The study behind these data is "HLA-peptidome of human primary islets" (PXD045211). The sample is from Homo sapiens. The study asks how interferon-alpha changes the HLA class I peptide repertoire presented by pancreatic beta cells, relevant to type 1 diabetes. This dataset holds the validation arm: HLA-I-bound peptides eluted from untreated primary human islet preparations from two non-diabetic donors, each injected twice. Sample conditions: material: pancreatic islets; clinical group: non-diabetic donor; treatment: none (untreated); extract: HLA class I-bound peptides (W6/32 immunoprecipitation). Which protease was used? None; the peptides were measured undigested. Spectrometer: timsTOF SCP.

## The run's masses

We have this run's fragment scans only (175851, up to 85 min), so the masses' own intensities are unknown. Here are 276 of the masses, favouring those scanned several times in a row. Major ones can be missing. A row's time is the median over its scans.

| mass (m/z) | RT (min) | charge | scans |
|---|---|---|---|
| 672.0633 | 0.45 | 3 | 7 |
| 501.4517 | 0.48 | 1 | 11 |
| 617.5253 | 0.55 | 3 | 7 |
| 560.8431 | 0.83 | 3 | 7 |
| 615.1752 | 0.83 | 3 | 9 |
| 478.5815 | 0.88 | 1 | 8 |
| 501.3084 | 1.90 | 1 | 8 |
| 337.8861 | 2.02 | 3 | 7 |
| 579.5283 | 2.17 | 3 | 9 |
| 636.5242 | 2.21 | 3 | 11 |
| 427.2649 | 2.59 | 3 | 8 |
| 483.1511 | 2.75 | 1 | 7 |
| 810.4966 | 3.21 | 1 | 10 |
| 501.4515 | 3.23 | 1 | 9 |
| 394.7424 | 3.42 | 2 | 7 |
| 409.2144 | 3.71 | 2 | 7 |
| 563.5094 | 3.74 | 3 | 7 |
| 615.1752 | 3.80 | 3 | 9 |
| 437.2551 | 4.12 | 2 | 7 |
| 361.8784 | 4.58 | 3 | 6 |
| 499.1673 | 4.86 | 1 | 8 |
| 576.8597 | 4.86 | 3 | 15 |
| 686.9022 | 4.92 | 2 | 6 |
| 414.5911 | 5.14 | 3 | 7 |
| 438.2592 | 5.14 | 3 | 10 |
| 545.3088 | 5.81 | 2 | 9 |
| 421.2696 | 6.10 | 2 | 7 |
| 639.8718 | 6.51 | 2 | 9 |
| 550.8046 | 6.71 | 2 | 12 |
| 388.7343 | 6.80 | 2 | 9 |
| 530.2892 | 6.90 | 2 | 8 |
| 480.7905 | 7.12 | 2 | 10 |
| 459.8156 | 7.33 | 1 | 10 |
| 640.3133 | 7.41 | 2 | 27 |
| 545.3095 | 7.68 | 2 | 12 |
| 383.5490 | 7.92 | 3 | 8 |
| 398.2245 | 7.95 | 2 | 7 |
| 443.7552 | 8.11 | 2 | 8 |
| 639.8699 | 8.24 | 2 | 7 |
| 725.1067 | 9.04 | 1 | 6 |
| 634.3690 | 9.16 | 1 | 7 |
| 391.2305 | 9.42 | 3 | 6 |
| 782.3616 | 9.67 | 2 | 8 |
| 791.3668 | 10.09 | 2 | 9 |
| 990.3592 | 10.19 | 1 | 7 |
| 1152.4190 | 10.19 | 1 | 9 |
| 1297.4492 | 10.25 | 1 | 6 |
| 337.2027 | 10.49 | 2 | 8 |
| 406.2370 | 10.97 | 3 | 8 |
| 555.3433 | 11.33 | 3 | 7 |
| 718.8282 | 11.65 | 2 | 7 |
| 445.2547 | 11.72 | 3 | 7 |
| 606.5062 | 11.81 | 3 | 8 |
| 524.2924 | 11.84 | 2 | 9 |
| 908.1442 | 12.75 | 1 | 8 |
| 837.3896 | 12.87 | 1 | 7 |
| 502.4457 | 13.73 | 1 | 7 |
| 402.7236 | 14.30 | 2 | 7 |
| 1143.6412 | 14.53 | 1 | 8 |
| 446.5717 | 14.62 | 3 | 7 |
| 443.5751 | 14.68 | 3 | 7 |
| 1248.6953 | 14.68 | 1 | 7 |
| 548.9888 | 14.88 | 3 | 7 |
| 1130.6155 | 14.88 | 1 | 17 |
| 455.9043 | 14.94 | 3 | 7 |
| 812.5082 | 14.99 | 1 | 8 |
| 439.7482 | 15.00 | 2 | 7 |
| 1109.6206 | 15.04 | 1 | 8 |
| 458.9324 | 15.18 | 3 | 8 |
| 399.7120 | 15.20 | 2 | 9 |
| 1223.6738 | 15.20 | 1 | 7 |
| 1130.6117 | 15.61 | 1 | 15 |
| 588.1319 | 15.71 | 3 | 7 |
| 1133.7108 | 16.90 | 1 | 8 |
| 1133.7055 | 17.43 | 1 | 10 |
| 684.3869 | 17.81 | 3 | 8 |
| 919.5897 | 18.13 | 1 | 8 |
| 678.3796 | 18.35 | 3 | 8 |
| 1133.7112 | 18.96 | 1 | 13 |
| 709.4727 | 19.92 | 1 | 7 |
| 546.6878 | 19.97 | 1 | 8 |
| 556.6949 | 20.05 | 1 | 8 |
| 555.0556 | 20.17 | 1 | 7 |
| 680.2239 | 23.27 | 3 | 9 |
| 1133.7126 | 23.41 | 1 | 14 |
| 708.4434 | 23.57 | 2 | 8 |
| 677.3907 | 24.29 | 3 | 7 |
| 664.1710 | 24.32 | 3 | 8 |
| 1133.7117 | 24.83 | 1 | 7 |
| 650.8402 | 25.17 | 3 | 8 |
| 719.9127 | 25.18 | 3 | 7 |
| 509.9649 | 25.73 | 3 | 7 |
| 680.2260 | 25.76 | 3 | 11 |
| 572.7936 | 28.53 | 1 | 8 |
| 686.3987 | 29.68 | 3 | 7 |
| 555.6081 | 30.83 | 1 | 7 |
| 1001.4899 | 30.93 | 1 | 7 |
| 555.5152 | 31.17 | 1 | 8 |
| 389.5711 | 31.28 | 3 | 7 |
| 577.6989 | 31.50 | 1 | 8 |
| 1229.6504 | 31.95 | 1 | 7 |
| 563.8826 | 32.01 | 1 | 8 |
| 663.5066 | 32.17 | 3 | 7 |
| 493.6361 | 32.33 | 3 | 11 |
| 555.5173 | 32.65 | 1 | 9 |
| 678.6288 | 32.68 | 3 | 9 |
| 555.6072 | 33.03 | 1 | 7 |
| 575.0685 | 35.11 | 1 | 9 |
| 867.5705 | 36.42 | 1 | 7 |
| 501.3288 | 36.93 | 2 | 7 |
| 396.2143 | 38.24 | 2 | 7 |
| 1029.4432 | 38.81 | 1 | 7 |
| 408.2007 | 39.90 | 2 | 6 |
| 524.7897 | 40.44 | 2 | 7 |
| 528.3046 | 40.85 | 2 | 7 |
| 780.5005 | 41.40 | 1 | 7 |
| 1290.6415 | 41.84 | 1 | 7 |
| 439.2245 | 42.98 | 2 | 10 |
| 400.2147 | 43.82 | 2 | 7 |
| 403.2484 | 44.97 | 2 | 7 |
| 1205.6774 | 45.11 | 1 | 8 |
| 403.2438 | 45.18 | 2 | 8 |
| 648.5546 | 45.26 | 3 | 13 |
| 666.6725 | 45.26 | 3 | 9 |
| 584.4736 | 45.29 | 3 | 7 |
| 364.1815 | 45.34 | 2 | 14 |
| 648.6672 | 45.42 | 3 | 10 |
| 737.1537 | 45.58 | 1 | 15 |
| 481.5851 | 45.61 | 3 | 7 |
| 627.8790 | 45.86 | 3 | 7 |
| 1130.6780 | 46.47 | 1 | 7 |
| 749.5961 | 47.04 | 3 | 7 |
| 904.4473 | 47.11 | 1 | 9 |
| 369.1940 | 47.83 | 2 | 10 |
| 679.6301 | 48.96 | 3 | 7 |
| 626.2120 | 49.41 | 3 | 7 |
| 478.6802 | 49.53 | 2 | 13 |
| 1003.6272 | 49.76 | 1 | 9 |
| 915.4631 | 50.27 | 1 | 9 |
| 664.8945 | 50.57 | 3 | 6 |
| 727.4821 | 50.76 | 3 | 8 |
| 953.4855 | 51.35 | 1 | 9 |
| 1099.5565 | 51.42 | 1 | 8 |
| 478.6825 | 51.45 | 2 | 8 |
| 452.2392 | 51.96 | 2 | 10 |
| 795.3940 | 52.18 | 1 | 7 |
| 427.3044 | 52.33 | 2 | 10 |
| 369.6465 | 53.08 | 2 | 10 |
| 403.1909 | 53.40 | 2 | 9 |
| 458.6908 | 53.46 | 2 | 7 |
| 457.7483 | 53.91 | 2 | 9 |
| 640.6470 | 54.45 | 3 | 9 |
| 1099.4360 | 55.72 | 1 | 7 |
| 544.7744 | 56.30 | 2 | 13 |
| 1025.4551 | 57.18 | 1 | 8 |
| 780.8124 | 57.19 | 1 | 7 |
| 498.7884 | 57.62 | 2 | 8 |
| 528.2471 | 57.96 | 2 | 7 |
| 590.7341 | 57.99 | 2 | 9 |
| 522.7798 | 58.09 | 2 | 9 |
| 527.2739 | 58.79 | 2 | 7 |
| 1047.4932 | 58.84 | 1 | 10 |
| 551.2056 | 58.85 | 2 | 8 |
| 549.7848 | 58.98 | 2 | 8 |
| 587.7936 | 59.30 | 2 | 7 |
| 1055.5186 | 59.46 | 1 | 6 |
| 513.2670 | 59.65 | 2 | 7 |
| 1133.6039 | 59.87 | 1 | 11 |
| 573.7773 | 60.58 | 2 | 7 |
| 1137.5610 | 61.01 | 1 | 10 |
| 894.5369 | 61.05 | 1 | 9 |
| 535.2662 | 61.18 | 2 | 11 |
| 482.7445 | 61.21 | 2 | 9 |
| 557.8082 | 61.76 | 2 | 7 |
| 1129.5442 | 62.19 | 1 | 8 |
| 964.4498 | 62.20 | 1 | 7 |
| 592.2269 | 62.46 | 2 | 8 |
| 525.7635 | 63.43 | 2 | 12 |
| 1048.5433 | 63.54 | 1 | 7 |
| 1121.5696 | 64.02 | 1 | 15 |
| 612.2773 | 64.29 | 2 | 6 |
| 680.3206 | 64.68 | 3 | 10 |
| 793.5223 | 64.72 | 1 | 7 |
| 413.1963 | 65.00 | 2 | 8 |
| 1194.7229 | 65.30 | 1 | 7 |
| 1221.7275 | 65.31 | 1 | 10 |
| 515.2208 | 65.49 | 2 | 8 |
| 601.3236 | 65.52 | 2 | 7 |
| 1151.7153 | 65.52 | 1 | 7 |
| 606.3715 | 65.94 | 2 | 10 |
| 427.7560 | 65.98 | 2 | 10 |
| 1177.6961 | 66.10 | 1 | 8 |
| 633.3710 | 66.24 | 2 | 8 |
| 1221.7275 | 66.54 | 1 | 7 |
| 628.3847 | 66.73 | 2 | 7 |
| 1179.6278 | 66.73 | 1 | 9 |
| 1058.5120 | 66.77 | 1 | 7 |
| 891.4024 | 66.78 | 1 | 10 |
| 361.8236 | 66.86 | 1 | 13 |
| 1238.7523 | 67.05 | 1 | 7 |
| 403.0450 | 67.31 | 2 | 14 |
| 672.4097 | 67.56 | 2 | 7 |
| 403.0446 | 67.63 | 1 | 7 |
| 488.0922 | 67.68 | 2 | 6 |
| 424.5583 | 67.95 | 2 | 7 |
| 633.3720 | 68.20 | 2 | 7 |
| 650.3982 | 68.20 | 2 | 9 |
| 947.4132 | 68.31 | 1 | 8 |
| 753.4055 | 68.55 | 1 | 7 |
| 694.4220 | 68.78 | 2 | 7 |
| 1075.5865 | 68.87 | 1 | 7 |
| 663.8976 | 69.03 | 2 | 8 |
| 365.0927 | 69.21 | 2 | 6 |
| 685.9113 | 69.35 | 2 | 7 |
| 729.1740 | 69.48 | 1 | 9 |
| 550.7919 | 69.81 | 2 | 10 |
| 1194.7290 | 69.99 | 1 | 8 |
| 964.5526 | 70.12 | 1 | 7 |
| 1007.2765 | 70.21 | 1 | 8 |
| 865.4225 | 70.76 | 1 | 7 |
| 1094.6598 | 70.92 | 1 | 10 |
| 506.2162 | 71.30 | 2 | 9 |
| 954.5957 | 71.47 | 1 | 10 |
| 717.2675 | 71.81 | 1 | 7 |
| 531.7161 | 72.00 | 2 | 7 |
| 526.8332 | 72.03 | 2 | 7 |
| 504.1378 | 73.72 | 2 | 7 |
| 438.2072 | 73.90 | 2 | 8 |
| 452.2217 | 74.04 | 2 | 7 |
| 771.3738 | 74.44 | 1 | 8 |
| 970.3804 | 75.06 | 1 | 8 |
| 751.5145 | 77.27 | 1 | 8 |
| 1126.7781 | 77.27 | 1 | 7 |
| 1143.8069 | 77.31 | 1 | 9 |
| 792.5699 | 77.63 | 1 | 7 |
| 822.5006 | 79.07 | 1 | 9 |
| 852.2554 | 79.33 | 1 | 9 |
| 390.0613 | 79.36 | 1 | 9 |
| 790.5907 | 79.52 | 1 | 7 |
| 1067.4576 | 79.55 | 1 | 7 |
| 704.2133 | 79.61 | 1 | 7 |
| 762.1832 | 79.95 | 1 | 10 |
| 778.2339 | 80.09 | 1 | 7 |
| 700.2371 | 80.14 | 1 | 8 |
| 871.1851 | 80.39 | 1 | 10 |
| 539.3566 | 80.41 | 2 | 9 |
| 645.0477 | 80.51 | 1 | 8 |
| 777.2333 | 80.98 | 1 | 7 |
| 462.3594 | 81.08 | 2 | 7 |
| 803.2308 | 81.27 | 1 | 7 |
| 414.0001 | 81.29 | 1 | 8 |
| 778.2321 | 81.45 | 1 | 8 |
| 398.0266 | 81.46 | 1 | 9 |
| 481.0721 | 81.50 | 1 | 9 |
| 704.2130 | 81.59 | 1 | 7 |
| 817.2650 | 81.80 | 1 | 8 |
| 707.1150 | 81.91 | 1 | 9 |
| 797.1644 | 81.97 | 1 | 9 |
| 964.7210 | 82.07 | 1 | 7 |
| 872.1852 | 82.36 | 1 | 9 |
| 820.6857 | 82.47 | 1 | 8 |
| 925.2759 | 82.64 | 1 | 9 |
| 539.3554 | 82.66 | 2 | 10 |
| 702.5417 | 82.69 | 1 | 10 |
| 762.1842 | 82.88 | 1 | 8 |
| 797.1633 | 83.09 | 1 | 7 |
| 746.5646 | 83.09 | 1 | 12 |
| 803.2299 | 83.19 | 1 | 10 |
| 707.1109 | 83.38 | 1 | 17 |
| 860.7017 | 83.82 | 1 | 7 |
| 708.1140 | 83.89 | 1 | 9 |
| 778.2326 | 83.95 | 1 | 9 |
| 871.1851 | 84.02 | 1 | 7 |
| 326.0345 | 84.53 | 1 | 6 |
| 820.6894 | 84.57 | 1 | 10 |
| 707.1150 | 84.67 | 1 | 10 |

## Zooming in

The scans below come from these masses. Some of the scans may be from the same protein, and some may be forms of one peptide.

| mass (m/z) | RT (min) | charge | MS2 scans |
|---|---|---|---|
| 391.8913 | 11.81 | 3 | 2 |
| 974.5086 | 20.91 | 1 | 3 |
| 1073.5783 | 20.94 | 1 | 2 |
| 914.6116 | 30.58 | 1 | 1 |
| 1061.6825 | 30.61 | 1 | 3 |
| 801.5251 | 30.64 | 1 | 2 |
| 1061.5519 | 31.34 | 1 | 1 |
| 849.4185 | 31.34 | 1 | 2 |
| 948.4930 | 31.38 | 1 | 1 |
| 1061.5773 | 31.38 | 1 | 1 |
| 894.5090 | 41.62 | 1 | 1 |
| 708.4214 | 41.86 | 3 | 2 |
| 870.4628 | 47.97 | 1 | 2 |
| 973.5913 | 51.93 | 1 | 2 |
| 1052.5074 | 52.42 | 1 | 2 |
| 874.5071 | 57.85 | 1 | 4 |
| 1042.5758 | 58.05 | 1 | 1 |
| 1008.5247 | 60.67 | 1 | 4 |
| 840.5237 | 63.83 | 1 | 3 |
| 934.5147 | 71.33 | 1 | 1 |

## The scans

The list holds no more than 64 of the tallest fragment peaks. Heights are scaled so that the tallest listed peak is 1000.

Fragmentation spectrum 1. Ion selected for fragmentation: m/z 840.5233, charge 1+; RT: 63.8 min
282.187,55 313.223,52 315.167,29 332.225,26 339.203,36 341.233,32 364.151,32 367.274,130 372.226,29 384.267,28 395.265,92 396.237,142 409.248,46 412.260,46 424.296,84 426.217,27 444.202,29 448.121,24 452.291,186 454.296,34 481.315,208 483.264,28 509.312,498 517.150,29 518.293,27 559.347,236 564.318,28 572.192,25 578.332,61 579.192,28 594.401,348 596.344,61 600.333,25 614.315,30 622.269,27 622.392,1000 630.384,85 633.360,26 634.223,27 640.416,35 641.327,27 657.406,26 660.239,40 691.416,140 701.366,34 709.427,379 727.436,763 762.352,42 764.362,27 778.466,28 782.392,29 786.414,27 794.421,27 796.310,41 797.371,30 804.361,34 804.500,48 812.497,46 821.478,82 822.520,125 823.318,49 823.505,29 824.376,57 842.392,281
Call: IPALGGISL
ID confidence: high, 95%
Not ruled out: none
From: CXXC-type zinc finger protein 4 (CXXC4, Q9H2H0)
Explained peaks: b3 at 282.19, internal-GGIS at 315.17, y3 at 332.23, internal-PALG at 339.20, a4 at 367.27, b4 at 395.27, a5 at 424.30, b5 at 452.29, a6 at 481.32, b6 at 509.31, y6 at 559.35, a7 at 594.40, b7 at 622.39, y7 at 630.38, b8-H2O at 691.42, b8 at 709.43, y8 at 727.44, p-H2O at 822.52, p-NH3 at 823.51

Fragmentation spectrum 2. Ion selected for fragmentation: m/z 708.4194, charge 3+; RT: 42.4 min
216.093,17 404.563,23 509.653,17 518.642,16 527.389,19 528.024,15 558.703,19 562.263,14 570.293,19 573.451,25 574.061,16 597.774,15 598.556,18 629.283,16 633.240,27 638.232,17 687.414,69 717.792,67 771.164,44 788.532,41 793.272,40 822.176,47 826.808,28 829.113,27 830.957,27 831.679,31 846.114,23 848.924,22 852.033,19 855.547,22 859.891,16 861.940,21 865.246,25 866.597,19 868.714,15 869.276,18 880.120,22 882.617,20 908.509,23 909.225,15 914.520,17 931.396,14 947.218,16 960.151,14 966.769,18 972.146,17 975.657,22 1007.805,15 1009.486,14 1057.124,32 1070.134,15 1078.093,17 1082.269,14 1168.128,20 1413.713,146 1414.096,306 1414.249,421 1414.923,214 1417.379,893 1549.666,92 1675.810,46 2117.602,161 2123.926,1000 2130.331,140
Call: no peptide assigned

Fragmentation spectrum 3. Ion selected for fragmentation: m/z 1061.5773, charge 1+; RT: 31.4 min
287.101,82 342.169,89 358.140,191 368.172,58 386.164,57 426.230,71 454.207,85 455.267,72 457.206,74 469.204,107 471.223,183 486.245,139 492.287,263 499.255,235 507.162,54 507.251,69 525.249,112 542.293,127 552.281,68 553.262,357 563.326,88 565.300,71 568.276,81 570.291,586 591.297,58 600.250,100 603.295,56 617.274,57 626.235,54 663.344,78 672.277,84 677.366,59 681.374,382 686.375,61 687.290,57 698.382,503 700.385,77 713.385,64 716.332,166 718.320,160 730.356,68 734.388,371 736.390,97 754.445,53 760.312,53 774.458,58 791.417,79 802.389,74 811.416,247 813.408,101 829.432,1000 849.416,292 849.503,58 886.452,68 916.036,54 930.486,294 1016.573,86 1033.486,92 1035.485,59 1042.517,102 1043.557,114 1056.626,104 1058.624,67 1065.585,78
Call: IVDGNAKMTL
ID confidence: very high, 99%
Not ruled out: none
From: Alpha-actinin-4 (ACTN4, O43707)
Explained peaks: internal-DGN at 287.10, internal-DGNA at 358.14, internal-VDGN at 386.16, y4 at 492.29, b5 at 499.26, a6 at 542.29, b6-H2O at 552.28, b6-NH3 at 553.26, y5 at 563.33, b6 at 570.29, y6 at 677.37, b7 at 698.38, y7 at 734.39, b8-H2O at 811.42, b8 at 829.43, y8 at 849.42, b9 at 930.49, p-H2O at 1043.56

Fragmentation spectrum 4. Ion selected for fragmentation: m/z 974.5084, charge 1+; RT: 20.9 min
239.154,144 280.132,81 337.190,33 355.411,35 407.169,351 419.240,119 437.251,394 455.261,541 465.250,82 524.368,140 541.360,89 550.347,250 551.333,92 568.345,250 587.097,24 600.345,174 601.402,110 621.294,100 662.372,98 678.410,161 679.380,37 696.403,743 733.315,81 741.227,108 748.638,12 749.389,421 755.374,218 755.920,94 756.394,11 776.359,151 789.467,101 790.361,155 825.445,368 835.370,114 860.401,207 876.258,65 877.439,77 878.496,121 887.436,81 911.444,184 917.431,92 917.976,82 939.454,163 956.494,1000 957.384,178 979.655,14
Call: PQKTIQEM
ID confidence: very high, 99%
Not ruled out: none
From: Alpha-actinin-4 (ACTN4, O43707)
Explained peaks: b4-H2O at 437.25, b4 at 455.26, b5 at 568.35, y5 at 621.29, b6-NH3 at 679.38, b6 at 696.40, y6 at 749.39, b7 at 825.45, y7 at 877.44, p-H2O at 956.49

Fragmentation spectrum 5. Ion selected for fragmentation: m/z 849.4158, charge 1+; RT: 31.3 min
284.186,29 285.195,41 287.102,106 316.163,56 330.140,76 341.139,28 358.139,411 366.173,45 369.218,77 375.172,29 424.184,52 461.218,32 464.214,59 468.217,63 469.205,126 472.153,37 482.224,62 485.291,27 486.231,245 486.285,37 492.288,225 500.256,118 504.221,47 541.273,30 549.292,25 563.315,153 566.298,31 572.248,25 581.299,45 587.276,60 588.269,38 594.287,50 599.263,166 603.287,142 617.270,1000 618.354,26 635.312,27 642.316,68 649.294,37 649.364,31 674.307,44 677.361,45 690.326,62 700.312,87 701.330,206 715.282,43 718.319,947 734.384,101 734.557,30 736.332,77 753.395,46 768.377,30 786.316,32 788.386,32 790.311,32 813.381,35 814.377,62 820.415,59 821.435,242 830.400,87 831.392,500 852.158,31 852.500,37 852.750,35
Compared with scan 3, the neutral mass is about 212.16 Da lighter. Shared peaks include that scan's y4, y5, y6 and y7. Shifted by that mass: scan 3's b5 to 287.10 (b3 here), b6 to 358.14 (b4 here), b7 to 486.23 (b5 here), b8 to 617.27 (b6 here), b9 to 718.32 (b7 here).
Call: DGNAKMTL
ID confidence: very high, 99%
Not ruled out: none
From: Alpha-actinin-4 (ACTN4, O43707)
Explained peaks: b3 at 287.10, a4 at 330.14, b4 at 358.14, b5-H2O at 468.22, b5-NH3 at 469.21, b5 at 486.23, y4 at 492.29, y5 at 563.32, b6-H2O at 599.26, b6 at 617.27, y6 at 677.36, a7 at 690.33, b7-H2O at 700.31, b7 at 718.32, y7 at 734.38, p-H2O at 831.39

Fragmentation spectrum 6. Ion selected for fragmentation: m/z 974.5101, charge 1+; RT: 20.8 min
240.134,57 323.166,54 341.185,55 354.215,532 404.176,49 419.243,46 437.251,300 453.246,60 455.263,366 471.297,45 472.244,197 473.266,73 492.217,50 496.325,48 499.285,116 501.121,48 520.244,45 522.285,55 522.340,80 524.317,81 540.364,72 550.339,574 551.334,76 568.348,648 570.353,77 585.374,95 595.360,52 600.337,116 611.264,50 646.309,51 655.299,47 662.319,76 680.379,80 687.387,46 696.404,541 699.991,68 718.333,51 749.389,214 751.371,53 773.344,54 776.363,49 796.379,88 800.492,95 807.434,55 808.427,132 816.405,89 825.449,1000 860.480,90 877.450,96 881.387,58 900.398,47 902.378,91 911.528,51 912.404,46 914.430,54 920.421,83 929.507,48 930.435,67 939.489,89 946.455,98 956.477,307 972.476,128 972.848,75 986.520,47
Same precursor as scan 4 and at about the same time. Recurring here: scan 4's b4, b5, b6, b7, y6 and y7.
Call: PQKTIQEM
ID confidence: very high, 99%
Not ruled out: none
From: Alpha-actinin-4 (ACTN4, O43707)
Explained peaks: b3 at 354.22, b4-H2O at 437.25, b4 at 455.26, internal-QKTI at 471.30, internal-TIQE at 472.24, y4 at 520.24, b5-H2O at 550.34, b5-H2O M+1 at 551.33, b5 at 568.35, b6 at 696.40, y6 at 749.39, b7-H2O at 807.43, b7-NH3 at 808.43, b7 at 825.45, y7 at 877.45

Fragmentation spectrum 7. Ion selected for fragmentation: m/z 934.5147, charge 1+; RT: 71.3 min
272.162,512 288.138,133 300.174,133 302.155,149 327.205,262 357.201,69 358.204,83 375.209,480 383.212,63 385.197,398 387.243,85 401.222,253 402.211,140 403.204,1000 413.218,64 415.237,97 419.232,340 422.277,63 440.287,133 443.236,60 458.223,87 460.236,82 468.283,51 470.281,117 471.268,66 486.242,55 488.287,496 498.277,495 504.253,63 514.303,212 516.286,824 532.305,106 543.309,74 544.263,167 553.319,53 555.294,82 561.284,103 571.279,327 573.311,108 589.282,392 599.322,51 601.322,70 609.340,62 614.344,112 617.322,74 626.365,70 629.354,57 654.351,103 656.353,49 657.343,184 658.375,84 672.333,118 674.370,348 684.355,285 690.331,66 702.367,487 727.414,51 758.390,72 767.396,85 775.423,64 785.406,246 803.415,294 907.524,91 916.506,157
Call: TLGMIWTI
ID confidence: very high, 99%
Not ruled out: none
From: Alpha-actinin-4 (ACTN4, O43707) (or a close relative)
Explained peaks: b3 at 272.16, internal-WT at 288.14, internal-IW at 300.17, internal-LGM at 302.16, a4 at 375.21, b4-H2O at 385.20, y3-H2O at 401.22, b4 at 403.20, internal-LGMI at 415.24, y3 at 419.23, a5 at 488.29, b5-H2O at 498.28, y4-H2O at 514.30, b5 at 516.29, a6 at 674.37, b6-H2O at 684.36, b6 at 702.37, a7 at 775.42, b7-H2O at 785.41, b7 at 803.42, p-H2O at 916.51

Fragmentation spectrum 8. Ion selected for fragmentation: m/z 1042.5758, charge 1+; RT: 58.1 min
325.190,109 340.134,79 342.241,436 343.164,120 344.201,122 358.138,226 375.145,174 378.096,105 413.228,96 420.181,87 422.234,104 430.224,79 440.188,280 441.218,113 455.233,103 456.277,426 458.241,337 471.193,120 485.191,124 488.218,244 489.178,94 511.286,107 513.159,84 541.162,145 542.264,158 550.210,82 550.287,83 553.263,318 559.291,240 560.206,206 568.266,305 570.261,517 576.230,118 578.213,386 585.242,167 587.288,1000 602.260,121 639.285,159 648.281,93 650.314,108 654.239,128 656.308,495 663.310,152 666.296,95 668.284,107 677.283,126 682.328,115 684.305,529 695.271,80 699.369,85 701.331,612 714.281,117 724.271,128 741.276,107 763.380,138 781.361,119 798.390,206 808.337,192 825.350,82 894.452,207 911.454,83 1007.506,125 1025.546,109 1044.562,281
Call: MLVNENPLL
ID confidence: very high, 99%
Not ruled out: none
From: Ankyrin repeat and MYND domain-containing protein 2 (ANKMY2, Q8IV38)
Explained peaks: internal-NPL at 325.19, y3 at 342.24, internal-VNE at 343.16, b3 at 344.20, internal-NEN at 358.14, b4-NH3 at 441.22, y4 at 456.28, b4 at 458.24, a5 at 559.29, b5-NH3 at 570.26, b5 at 587.29, y6-NH3 at 682.33, b6-NH3 at 684.31, y6 at 699.37, b6 at 701.33, b7-NH3 at 781.36, b7 at 798.39, b8-NH3 at 894.45, b8 at 911.45, p-NH3 at 1025.55

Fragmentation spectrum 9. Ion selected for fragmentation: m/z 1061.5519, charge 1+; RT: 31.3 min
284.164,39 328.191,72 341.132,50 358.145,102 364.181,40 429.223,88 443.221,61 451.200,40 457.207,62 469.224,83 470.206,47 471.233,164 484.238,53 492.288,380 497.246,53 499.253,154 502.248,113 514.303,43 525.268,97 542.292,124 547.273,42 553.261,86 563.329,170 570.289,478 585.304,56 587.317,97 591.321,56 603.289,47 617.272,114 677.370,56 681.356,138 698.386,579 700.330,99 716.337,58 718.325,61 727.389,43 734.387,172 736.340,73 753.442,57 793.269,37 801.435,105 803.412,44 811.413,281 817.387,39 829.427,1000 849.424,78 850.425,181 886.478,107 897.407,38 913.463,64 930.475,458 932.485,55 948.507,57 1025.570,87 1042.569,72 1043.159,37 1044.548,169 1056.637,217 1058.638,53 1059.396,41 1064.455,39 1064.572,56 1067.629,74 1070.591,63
The same precursor as scan 3 and at about the same time. Recurring here: scan 3's b7, b8, b9, y4, y5, y6, y7 and y8.
Call: IVDGNAKMTL
ID confidence: high, 90%
Not ruled out: none
From: Alpha-actinin-4 (ACTN4, O43707)
Explained peaks: b3 at 328.19, y4 at 492.29, b5 at 499.25, a6 at 542.29, b6-NH3 at 553.26, y5 at 563.33, b6 at 570.29, y6 at 677.37, b7-NH3 at 681.36, b7 at 698.39, y7 at 734.39, a8 at 801.44, b8-H2O at 811.41, b8 at 829.43, y8 at 849.42, b9-NH3 at 913.46, b9 at 930.48, p-NH3 at 1044.55

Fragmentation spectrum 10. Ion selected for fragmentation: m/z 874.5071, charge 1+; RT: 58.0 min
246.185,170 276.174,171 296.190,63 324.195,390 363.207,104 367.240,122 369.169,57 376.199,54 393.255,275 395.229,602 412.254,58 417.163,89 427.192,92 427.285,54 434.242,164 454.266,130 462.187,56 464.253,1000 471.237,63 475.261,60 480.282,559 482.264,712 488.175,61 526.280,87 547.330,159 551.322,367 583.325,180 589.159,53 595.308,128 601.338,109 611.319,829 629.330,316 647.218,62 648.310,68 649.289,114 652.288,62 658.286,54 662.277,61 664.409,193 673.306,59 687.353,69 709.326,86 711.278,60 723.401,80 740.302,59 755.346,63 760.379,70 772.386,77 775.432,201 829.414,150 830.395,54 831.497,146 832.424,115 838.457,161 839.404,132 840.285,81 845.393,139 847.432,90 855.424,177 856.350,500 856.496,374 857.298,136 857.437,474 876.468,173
Call: [Gln->pyro-Glu]-QVIASFKV
ID confidence: very high, 99%
Not ruled out: none
From: Alpha-actinin-4 (ACTN4, O43707)
Explained peaks: y2 at 246.19, internal-FK at 276.17, a3 at 296.19, b3 at 324.20, internal-SFK at 363.21, a4 at 367.24, y3 at 393.26, b4 at 395.23, internal-ASFK at 434.24, a5 at 454.27, b5-H2O at 464.25, y4 at 480.28, b5 at 482.26, y5 at 551.32, a6 at 601.34, b6-H2O at 611.32, b6 at 629.33, y6 at 664.41, p-H2O at 856.50

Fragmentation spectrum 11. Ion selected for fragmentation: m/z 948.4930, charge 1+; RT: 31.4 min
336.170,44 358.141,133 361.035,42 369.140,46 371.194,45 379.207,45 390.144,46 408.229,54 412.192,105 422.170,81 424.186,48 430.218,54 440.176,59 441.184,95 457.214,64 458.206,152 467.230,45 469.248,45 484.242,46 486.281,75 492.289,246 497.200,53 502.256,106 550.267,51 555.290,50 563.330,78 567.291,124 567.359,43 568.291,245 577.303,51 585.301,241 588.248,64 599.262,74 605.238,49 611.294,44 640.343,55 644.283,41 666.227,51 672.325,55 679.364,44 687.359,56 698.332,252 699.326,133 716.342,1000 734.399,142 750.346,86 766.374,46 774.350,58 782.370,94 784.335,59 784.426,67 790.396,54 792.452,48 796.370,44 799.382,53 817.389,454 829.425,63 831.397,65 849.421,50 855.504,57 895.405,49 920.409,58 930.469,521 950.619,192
Relative to scan 5, this peptide measures about 99.08 Da heavier. Shared peaks include that scan's y4 and y7. Moved by the same mass: scan 5's b4 to 457.21 (b5 here), b5 to 585.30 (b6 here), b6 to 716.34 (b7 here), b7 to 817.39 (b8 here).
Call: VDGNAKMTL
ID confidence: very high, 99%
Not ruled out: none
From: Alpha-actinin-4 (ACTN4, O43707)
Explained peaks: internal-DGNA at 358.14, b4-NH3 at 369.14, b5-NH3 at 440.18, b5 at 457.21, y4 at 492.29, y5 at 563.33, b6-H2O at 567.29, b6-NH3 at 568.29, b6 at 585.30, b7-H2O at 698.33, b7-NH3 at 699.33, b7 at 716.34, y7 at 734.40, b8-H2O at 799.38, b8 at 817.39, y8-H2O at 831.40, y8 at 849.42, p-H2O at 930.47

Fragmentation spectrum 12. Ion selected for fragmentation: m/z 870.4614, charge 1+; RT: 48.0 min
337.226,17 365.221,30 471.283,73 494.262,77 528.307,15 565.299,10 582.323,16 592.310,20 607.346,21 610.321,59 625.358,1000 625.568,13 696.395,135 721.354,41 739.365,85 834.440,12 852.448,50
Call: SSAPGPLEL
ID confidence: very high, 99%
Not ruled out: none
From: Rho GDP-dissociation inhibitor 1 (ARHGDIA, P52565)
Explained peaks: internal-PGPL at 365.22, y4 at 471.28, internal-PGPLE at 494.26, y5 at 528.31, a7 at 582.32, b7-H2O at 592.31, y6-H2O at 607.35, b7 at 610.32, y6 at 625.36, y7 at 696.40, b8-H2O at 721.35, b8 at 739.37, p-H2O at 852.45

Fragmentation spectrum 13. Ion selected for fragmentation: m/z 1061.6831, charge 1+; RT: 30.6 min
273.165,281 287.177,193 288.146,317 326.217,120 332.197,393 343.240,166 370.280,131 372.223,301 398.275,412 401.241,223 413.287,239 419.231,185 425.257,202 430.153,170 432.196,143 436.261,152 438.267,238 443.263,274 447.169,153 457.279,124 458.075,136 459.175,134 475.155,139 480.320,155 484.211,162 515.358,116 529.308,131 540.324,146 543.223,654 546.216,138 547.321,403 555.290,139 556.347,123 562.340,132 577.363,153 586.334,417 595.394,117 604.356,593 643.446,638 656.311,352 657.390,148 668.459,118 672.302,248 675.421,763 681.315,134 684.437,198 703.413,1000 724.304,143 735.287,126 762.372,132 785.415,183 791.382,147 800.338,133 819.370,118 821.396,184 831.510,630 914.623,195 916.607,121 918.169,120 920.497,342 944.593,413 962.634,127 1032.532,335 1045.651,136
Call: FIASKGVKLV
ID confidence: very high, 99%
Not ruled out: none
From: Alpha-actinin-4 (ACTN4, O43707) (or a close relative)
Explained peaks: internal-ASK at 287.18, b3 at 332.20, internal-SKGV at 372.22, internal-GVKL at 398.28, internal-KGVK at 413.29, b4 at 419.23, y5 at 515.36, b5-H2O at 529.31, b5 at 547.32, b6-H2O at 586.33, b6 at 604.36, y6 at 643.45, a7 at 675.42, b7 at 703.41, b8 at 831.51, y9 at 914.62, a9 at 916.61, b9 at 944.59

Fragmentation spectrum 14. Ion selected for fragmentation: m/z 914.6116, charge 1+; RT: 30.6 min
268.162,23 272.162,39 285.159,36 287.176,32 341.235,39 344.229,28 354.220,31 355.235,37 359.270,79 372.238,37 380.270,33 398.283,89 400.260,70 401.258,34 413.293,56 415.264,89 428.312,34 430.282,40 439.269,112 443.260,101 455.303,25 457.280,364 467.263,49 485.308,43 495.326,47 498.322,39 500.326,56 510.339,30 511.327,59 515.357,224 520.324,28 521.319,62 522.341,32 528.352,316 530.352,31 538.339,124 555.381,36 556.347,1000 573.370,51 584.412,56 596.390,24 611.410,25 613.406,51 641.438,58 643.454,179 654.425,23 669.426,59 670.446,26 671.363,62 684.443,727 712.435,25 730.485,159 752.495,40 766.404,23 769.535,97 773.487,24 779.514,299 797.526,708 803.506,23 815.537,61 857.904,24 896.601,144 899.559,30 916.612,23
Relative to scan 13, the neutral mass is about 147.07 Da lighter. The peaks in common include scan 13's y5 and y6. Shifted by that mass: that scan's b4 to 272.16 (b3 here), b5 to 400.26 (b4 here), b6 to 457.28 (b5 here), b7 to 556.35 (b6 here), b8 to 684.44 (b7 here).
Call: IASKGVKLV
ID confidence: very high, 99%
Not ruled out: none
From: Alpha-actinin-4 (ACTN4, O43707) (or a close relative)
Explained peaks: b3 at 272.16, internal-ASK at 287.18, y3 at 359.27, internal-GVKL at 398.28, b4 at 400.26, b4 M+1 at 401.26, internal-KGVK at 413.29, b5-H2O at 439.27, b5 at 457.28, y5 at 515.36, a6 at 528.35, b6-H2O at 538.34, b6 at 556.35, y6 at 643.45, b7 at 684.44, y7 at 730.49, a8 at 769.54, b8-H2O at 779.51, b8 at 797.53, p-H2O at 896.60

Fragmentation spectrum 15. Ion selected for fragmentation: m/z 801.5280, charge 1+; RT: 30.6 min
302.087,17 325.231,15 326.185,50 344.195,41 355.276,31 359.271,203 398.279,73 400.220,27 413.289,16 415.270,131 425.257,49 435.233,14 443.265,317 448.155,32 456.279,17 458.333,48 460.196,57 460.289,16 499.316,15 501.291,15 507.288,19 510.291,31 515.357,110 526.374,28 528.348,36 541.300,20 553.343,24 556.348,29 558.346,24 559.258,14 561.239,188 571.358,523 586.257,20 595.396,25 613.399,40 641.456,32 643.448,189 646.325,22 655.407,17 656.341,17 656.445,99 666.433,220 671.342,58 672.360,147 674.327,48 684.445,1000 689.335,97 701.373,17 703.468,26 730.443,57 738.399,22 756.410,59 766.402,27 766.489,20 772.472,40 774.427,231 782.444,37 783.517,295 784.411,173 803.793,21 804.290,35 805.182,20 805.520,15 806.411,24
Against scan 14, this peptide measures about 113.08 Da lighter. Recurring here: scan 14's y3, y5 and y6. Moved by the same mass: that scan's b5 to 344.20 (b4 here), b6 to 443.27 (b5 here), b7 to 571.36 (b6 here), b8 to 684.45 (b7 here).
Call: ASKGVKLV
ID confidence: very high, 99%
Not ruled out: none
From: Alpha-actinin-4 (ACTN4, O43707) (or a close relative)
Explained peaks: b4-H2O at 326.19, b4 at 344.20, y3 at 359.27, internal-GVKL at 398.28, internal-KGVK at 413.29, a5 at 415.27, b5-H2O at 425.26, b5 at 443.27, y4 at 458.33, y5 at 515.36, b6-H2O at 553.34, b6 at 571.36, y6 at 643.45, a7 at 656.45, b7-H2O at 666.43, b7 at 684.45, p-H2O at 783.52

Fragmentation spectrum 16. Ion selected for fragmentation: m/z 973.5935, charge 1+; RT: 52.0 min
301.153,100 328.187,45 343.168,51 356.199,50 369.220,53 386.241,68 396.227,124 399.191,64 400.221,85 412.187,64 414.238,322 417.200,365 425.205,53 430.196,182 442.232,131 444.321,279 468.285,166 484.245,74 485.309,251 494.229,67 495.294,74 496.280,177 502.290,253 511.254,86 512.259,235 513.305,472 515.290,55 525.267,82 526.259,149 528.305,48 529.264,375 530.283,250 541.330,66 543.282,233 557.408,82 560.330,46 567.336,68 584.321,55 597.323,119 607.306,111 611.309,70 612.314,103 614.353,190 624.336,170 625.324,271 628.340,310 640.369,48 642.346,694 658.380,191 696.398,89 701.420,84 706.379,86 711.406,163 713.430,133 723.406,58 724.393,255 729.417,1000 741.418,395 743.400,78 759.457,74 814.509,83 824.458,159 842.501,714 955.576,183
Call: TLSDIKALI
ID confidence: very high, 99%
Not ruled out: none
From: Alpha-actinin-4 (ACTN4, O43707)
Explained peaks: b4-H2O at 399.19, b4 at 417.20, y4 at 444.32, a5 at 502.29, b5 at 530.28, y5 at 557.41, b6-H2O at 640.37, b6 at 658.38, a7 at 701.42, b7-H2O at 711.41, b7 at 729.42, y7 at 759.46, a8 at 814.51, b8 at 842.50, p-H2O at 955.58

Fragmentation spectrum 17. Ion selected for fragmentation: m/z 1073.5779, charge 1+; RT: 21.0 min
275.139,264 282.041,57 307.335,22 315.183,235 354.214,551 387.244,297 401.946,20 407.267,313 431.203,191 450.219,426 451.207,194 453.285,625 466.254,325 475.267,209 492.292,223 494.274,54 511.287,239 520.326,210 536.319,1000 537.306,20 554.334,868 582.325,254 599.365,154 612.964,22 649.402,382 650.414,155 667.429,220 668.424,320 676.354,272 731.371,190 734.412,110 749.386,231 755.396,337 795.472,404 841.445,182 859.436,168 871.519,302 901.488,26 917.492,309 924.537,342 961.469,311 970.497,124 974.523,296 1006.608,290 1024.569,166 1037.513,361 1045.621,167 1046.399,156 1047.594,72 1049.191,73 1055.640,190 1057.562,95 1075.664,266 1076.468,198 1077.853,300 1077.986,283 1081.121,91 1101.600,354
Compared with scan 6, this peptide measures about 99.07 Da heavier. The peaks in common include that scan's y6. Moved by the same mass: that scan's b3 to 453.29 (b4 here), b4 to 554.33 (b5 here), b5 to 667.43 (b6 here), b6 to 795.47 (b7 here), b7 to 924.54 (b8 here).
Call: VPQKTIQEM
ID confidence: very high, 99%
Not ruled out: none
From: Alpha-actinin-4 (ACTN4, O43707)
Explained peaks: internal-PQK at 354.21, b4 at 453.29, b5-H2O at 536.32, b5-NH3 at 537.31, b5 at 554.33, b6-H2O at 649.40, b6-NH3 at 650.41, b6 at 667.43, y6-H2O at 731.37, y6 at 749.39, b7 at 795.47, y7-H2O at 859.44, b8 at 924.54, y8 at 974.52

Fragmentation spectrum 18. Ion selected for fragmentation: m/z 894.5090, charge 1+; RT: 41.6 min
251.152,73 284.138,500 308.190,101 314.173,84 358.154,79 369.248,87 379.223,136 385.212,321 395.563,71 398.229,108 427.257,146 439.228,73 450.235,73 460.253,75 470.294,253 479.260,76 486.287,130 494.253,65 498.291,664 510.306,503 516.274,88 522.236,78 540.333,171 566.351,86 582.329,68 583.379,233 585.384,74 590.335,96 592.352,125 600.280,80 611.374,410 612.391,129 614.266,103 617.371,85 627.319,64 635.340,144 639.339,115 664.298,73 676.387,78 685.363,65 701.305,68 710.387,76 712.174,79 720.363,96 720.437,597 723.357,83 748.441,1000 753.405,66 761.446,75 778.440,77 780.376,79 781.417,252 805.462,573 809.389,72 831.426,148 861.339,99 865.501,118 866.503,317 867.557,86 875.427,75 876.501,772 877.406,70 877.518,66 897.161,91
Call: ALAELLHGA
ID confidence: very high, 99%
Not ruled out: none
From: Seizure 6-like protein 2 (SEZ6L2, Q6UXD5)
Explained peaks: internal-LH at 251.15, y3 at 284.14, internal-LAE at 314.17, b4 at 385.21, internal-LAEL at 427.26, a5 at 470.29, b5 at 498.29, y5 at 510.31, a6 at 583.38, b6 at 611.37, y6 at 639.34, y7 at 710.39, a7 at 720.44, b7 at 748.44, b8 at 805.46, p-H2O at 876.50, p-H2O M+1 at 877.52

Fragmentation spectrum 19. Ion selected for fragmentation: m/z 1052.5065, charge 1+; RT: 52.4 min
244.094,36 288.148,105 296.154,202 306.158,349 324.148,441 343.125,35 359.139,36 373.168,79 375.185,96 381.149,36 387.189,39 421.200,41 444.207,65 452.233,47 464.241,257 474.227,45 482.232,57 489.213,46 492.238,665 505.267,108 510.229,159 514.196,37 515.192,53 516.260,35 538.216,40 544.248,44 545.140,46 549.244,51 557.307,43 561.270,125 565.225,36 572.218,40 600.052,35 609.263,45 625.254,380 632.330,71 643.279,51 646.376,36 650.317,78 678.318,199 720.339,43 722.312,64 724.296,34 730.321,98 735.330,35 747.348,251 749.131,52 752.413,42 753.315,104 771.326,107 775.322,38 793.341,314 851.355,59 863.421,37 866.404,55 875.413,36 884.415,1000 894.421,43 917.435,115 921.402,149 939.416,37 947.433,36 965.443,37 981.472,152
Call: APHWWDQL
ID confidence: very high, 99%
Not ruled out: none
From: Alkaline ceramidase 2 (ACER2, Q5QJU3)
Explained peaks: internal-DQ at 244.09, internal-HW-CO at 296.15, b3 at 306.16, internal-HW at 324.15, internal-WW at 373.17, y3 at 375.19, internal-PHW at 421.20, a4 at 464.24, b4-H2O at 474.23, b4 at 492.24, internal-HWW at 510.23, y4-NH3 at 544.25, y4 at 561.27, internal-HWWD at 625.25, a5 at 650.32, b5 at 678.32, internal-PHWWD at 722.31, y5-NH3 at 730.32, y5 at 747.35, b6-H2O at 775.32, b6 at 793.34, y6-H2O at 866.40, y6 at 884.42, b7 at 921.40, y7 at 981.47

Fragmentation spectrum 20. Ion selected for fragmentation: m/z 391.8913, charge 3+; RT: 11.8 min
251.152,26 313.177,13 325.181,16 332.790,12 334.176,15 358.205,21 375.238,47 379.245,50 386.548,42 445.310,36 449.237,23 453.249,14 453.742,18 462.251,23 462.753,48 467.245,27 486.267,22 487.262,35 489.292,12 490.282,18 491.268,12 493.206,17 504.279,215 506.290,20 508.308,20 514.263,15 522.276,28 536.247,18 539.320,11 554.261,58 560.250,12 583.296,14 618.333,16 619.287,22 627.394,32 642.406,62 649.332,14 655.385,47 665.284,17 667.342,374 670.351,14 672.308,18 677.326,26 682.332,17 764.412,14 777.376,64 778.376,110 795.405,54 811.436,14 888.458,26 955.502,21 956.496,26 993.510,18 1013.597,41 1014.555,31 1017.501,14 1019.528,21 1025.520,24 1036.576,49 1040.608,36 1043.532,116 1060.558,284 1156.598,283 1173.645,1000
Call: HLKQYERSI
ID confidence: very high, 99%
Not ruled out: none
From: Alpha-actinin-4 (ACTN4, O43707)
Explained peaks: b2 at 251.15, y5++ at 334.18, y3-NH3 at 358.21, y3 at 375.24, b3 at 379.25, y7-H2O++ at 453.25, y7-NH3++ at 453.74, y7++ at 462.25, y4-H2O at 486.27, y4-NH3 at 487.26, b4-H2O at 489.29, b4-NH3 at 490.28, y4 at 504.28, internal-YERS at 536.25, y5-H2O at 649.33, y5 at 667.34, b5 at 670.35, y6-H2O at 777.38, y6-NH3 at 778.38, y6 at 795.41, b7 at 955.50, y8-NH3 at 1019.53, b8-NH3 at 1025.52, y8 at 1036.58, p at 1173.65

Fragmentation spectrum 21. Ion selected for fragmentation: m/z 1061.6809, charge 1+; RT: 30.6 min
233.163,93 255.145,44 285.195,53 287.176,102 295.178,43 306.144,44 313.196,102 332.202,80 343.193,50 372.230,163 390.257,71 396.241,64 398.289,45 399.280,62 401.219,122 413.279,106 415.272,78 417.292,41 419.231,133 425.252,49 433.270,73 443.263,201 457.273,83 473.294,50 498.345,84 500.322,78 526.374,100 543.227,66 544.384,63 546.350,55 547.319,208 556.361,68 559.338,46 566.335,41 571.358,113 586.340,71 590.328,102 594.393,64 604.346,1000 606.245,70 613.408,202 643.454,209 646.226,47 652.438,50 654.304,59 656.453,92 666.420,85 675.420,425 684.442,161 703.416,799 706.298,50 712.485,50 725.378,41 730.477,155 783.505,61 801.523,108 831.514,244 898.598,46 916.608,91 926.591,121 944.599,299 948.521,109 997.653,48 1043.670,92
Same precursor as scan 13 and at about the same time. The peaks in common include scan 13's b3, b4, b6, b7, b8, b9 and y6.
Call: FIASKGVKLV
ID confidence: very high, 99%
Not ruled out: none
From: Alpha-actinin-4 (ACTN4, O43707) (or a close relative)
Explained peaks: a2 at 233.16, internal-KGV at 285.20, internal-ASK at 287.18, b3 at 332.20, internal-SKGV at 372.23, b4 at 419.23, b6-H2O at 586.34, b6 at 604.35, y6 at 643.45, a7 at 675.42, b7 at 703.42, y7 at 730.48, y8-H2O at 783.51, y8 at 801.52, b8 at 831.51, a9 at 916.61, b9-H2O at 926.59, b9 at 944.60, p-H2O at 1043.67

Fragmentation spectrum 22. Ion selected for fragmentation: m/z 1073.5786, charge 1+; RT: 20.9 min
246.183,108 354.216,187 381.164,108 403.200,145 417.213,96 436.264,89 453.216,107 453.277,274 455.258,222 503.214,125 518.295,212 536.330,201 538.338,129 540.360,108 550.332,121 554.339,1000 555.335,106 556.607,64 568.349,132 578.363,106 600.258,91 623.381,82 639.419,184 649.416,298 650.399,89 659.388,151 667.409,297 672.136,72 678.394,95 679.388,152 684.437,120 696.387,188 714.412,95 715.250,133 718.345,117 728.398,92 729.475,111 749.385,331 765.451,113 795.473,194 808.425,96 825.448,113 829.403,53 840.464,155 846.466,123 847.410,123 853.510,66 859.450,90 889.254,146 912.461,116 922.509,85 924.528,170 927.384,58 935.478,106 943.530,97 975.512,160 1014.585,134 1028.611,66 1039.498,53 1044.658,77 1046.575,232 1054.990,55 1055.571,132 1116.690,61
The same precursor as scan 17 and at about the same time. Shared peaks include that scan's b4, b5, b7, b8 and y6.
Call: VPQKTIQEM
ID confidence: very high, 99%
Not ruled out: none
From: Alpha-actinin-4 (ACTN4, O43707)
Explained peaks: internal-PQK at 354.22, b4-NH3 at 436.26, b4 at 453.28, internal-PQKT at 455.26, y4-NH3 at 503.21, b5-H2O at 536.33, b5 at 554.34, b5 M+1 at 555.34, internal-PQKTI at 568.35, a6 at 639.42, b6-H2O at 649.42, b6-NH3 at 650.40, b6 at 667.41, y6 at 749.39, b7 at 795.47, y7-H2O at 859.45, b8 at 924.53, p-H2O at 1055.57

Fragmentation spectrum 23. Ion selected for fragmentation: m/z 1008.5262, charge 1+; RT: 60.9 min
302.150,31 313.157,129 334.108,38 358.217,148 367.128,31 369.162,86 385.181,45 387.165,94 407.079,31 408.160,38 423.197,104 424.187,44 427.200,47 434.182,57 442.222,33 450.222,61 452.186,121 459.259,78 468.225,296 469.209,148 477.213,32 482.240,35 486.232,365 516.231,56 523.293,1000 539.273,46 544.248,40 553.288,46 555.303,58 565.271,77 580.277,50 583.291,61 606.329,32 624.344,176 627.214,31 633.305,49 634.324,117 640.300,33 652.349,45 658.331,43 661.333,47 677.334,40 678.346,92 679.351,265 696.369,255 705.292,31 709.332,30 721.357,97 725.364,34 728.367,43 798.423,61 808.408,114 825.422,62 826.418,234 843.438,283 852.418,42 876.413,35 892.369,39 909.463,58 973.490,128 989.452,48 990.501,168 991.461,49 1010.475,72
Call: VGNNTPIFF
ID confidence: very high, 99%
Not ruled out: none
From: Catalase (CAT, P04040)
Explained peaks: y2 at 313.16, internal-PIF at 358.22, b4 at 385.18, internal-GNNT at 387.17, internal-NNTP at 427.20, internal-TPIF at 459.26, b5-H2O at 468.23, b5-NH3 at 469.21, b5 at 486.23, y4 at 523.29, b6-H2O at 565.27, b6 at 583.29, y5-H2O at 606.33, y5 at 624.34, b7-H2O at 678.35, b7-NH3 at 679.35, b7 at 696.37, y6-NH3 at 721.36, b8-H2O at 825.42, b8-NH3 at 826.42, b8 at 843.44, y7 at 852.42, y8 at 909.46, p-H2O at 990.50

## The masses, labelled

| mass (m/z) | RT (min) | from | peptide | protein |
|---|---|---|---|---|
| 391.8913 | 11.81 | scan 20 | HLKQYERSI | ACTN4 |
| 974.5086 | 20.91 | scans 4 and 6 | PQKTIQEM | ACTN4 |
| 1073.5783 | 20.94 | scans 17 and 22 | VPQKTIQEM | ACTN4 |
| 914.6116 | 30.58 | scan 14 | IASKGVKLV | ACTN4 (or a close relative) |
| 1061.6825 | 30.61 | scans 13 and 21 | FIASKGVKLV | ACTN4 (or a close relative) |
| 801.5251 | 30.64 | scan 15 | ASKGVKLV | ACTN4 (or a close relative) |
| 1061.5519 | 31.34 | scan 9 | IVDGNAKMTL | ACTN4 |
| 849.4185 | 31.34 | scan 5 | DGNAKMTL | ACTN4 |
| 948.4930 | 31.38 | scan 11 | VDGNAKMTL | ACTN4 |
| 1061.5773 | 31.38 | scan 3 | IVDGNAKMTL | ACTN4 |
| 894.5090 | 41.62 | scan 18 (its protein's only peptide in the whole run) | ALAELLHGA | SEZ6L2 (rests on one peptide) |
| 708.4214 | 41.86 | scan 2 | unknown | - |
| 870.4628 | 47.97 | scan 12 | SSAPGPLEL | ARHGDIA |
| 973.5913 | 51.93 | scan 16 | TLSDIKALI | ACTN4 |
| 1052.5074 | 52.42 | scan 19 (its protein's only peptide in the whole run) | APHWWDQL | ACER2 (rests on one peptide) |
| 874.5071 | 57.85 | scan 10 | [Gln->pyro-Glu]-QVIASFKV | ACTN4 |
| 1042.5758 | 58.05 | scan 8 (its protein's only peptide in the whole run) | MLVNENPLL | ANKMY2 (rests on one peptide) |
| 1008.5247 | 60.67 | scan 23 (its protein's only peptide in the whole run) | VGNNTPIFF | CAT (rests on one peptide) |
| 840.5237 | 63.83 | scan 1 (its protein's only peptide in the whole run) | IPALGGISL | CXXC4 (rests on one peptide) |
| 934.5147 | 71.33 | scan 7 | TLGMIWTI | ACTN4 (or a close relative) |

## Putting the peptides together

- Scans 3, 4, 5, 6, 7, 9, 10, 11, 13, 14, 15, 16, 17, 20, 21 and 22: 12 peptides of Alpha-actinin-4 (ACTN4, O43707). These scans cover residues 118-127, 134-149, 320-328, 445-453, 689-697 and 847-854 of its 911 residues. 4 of the peptides could also come from a close relative.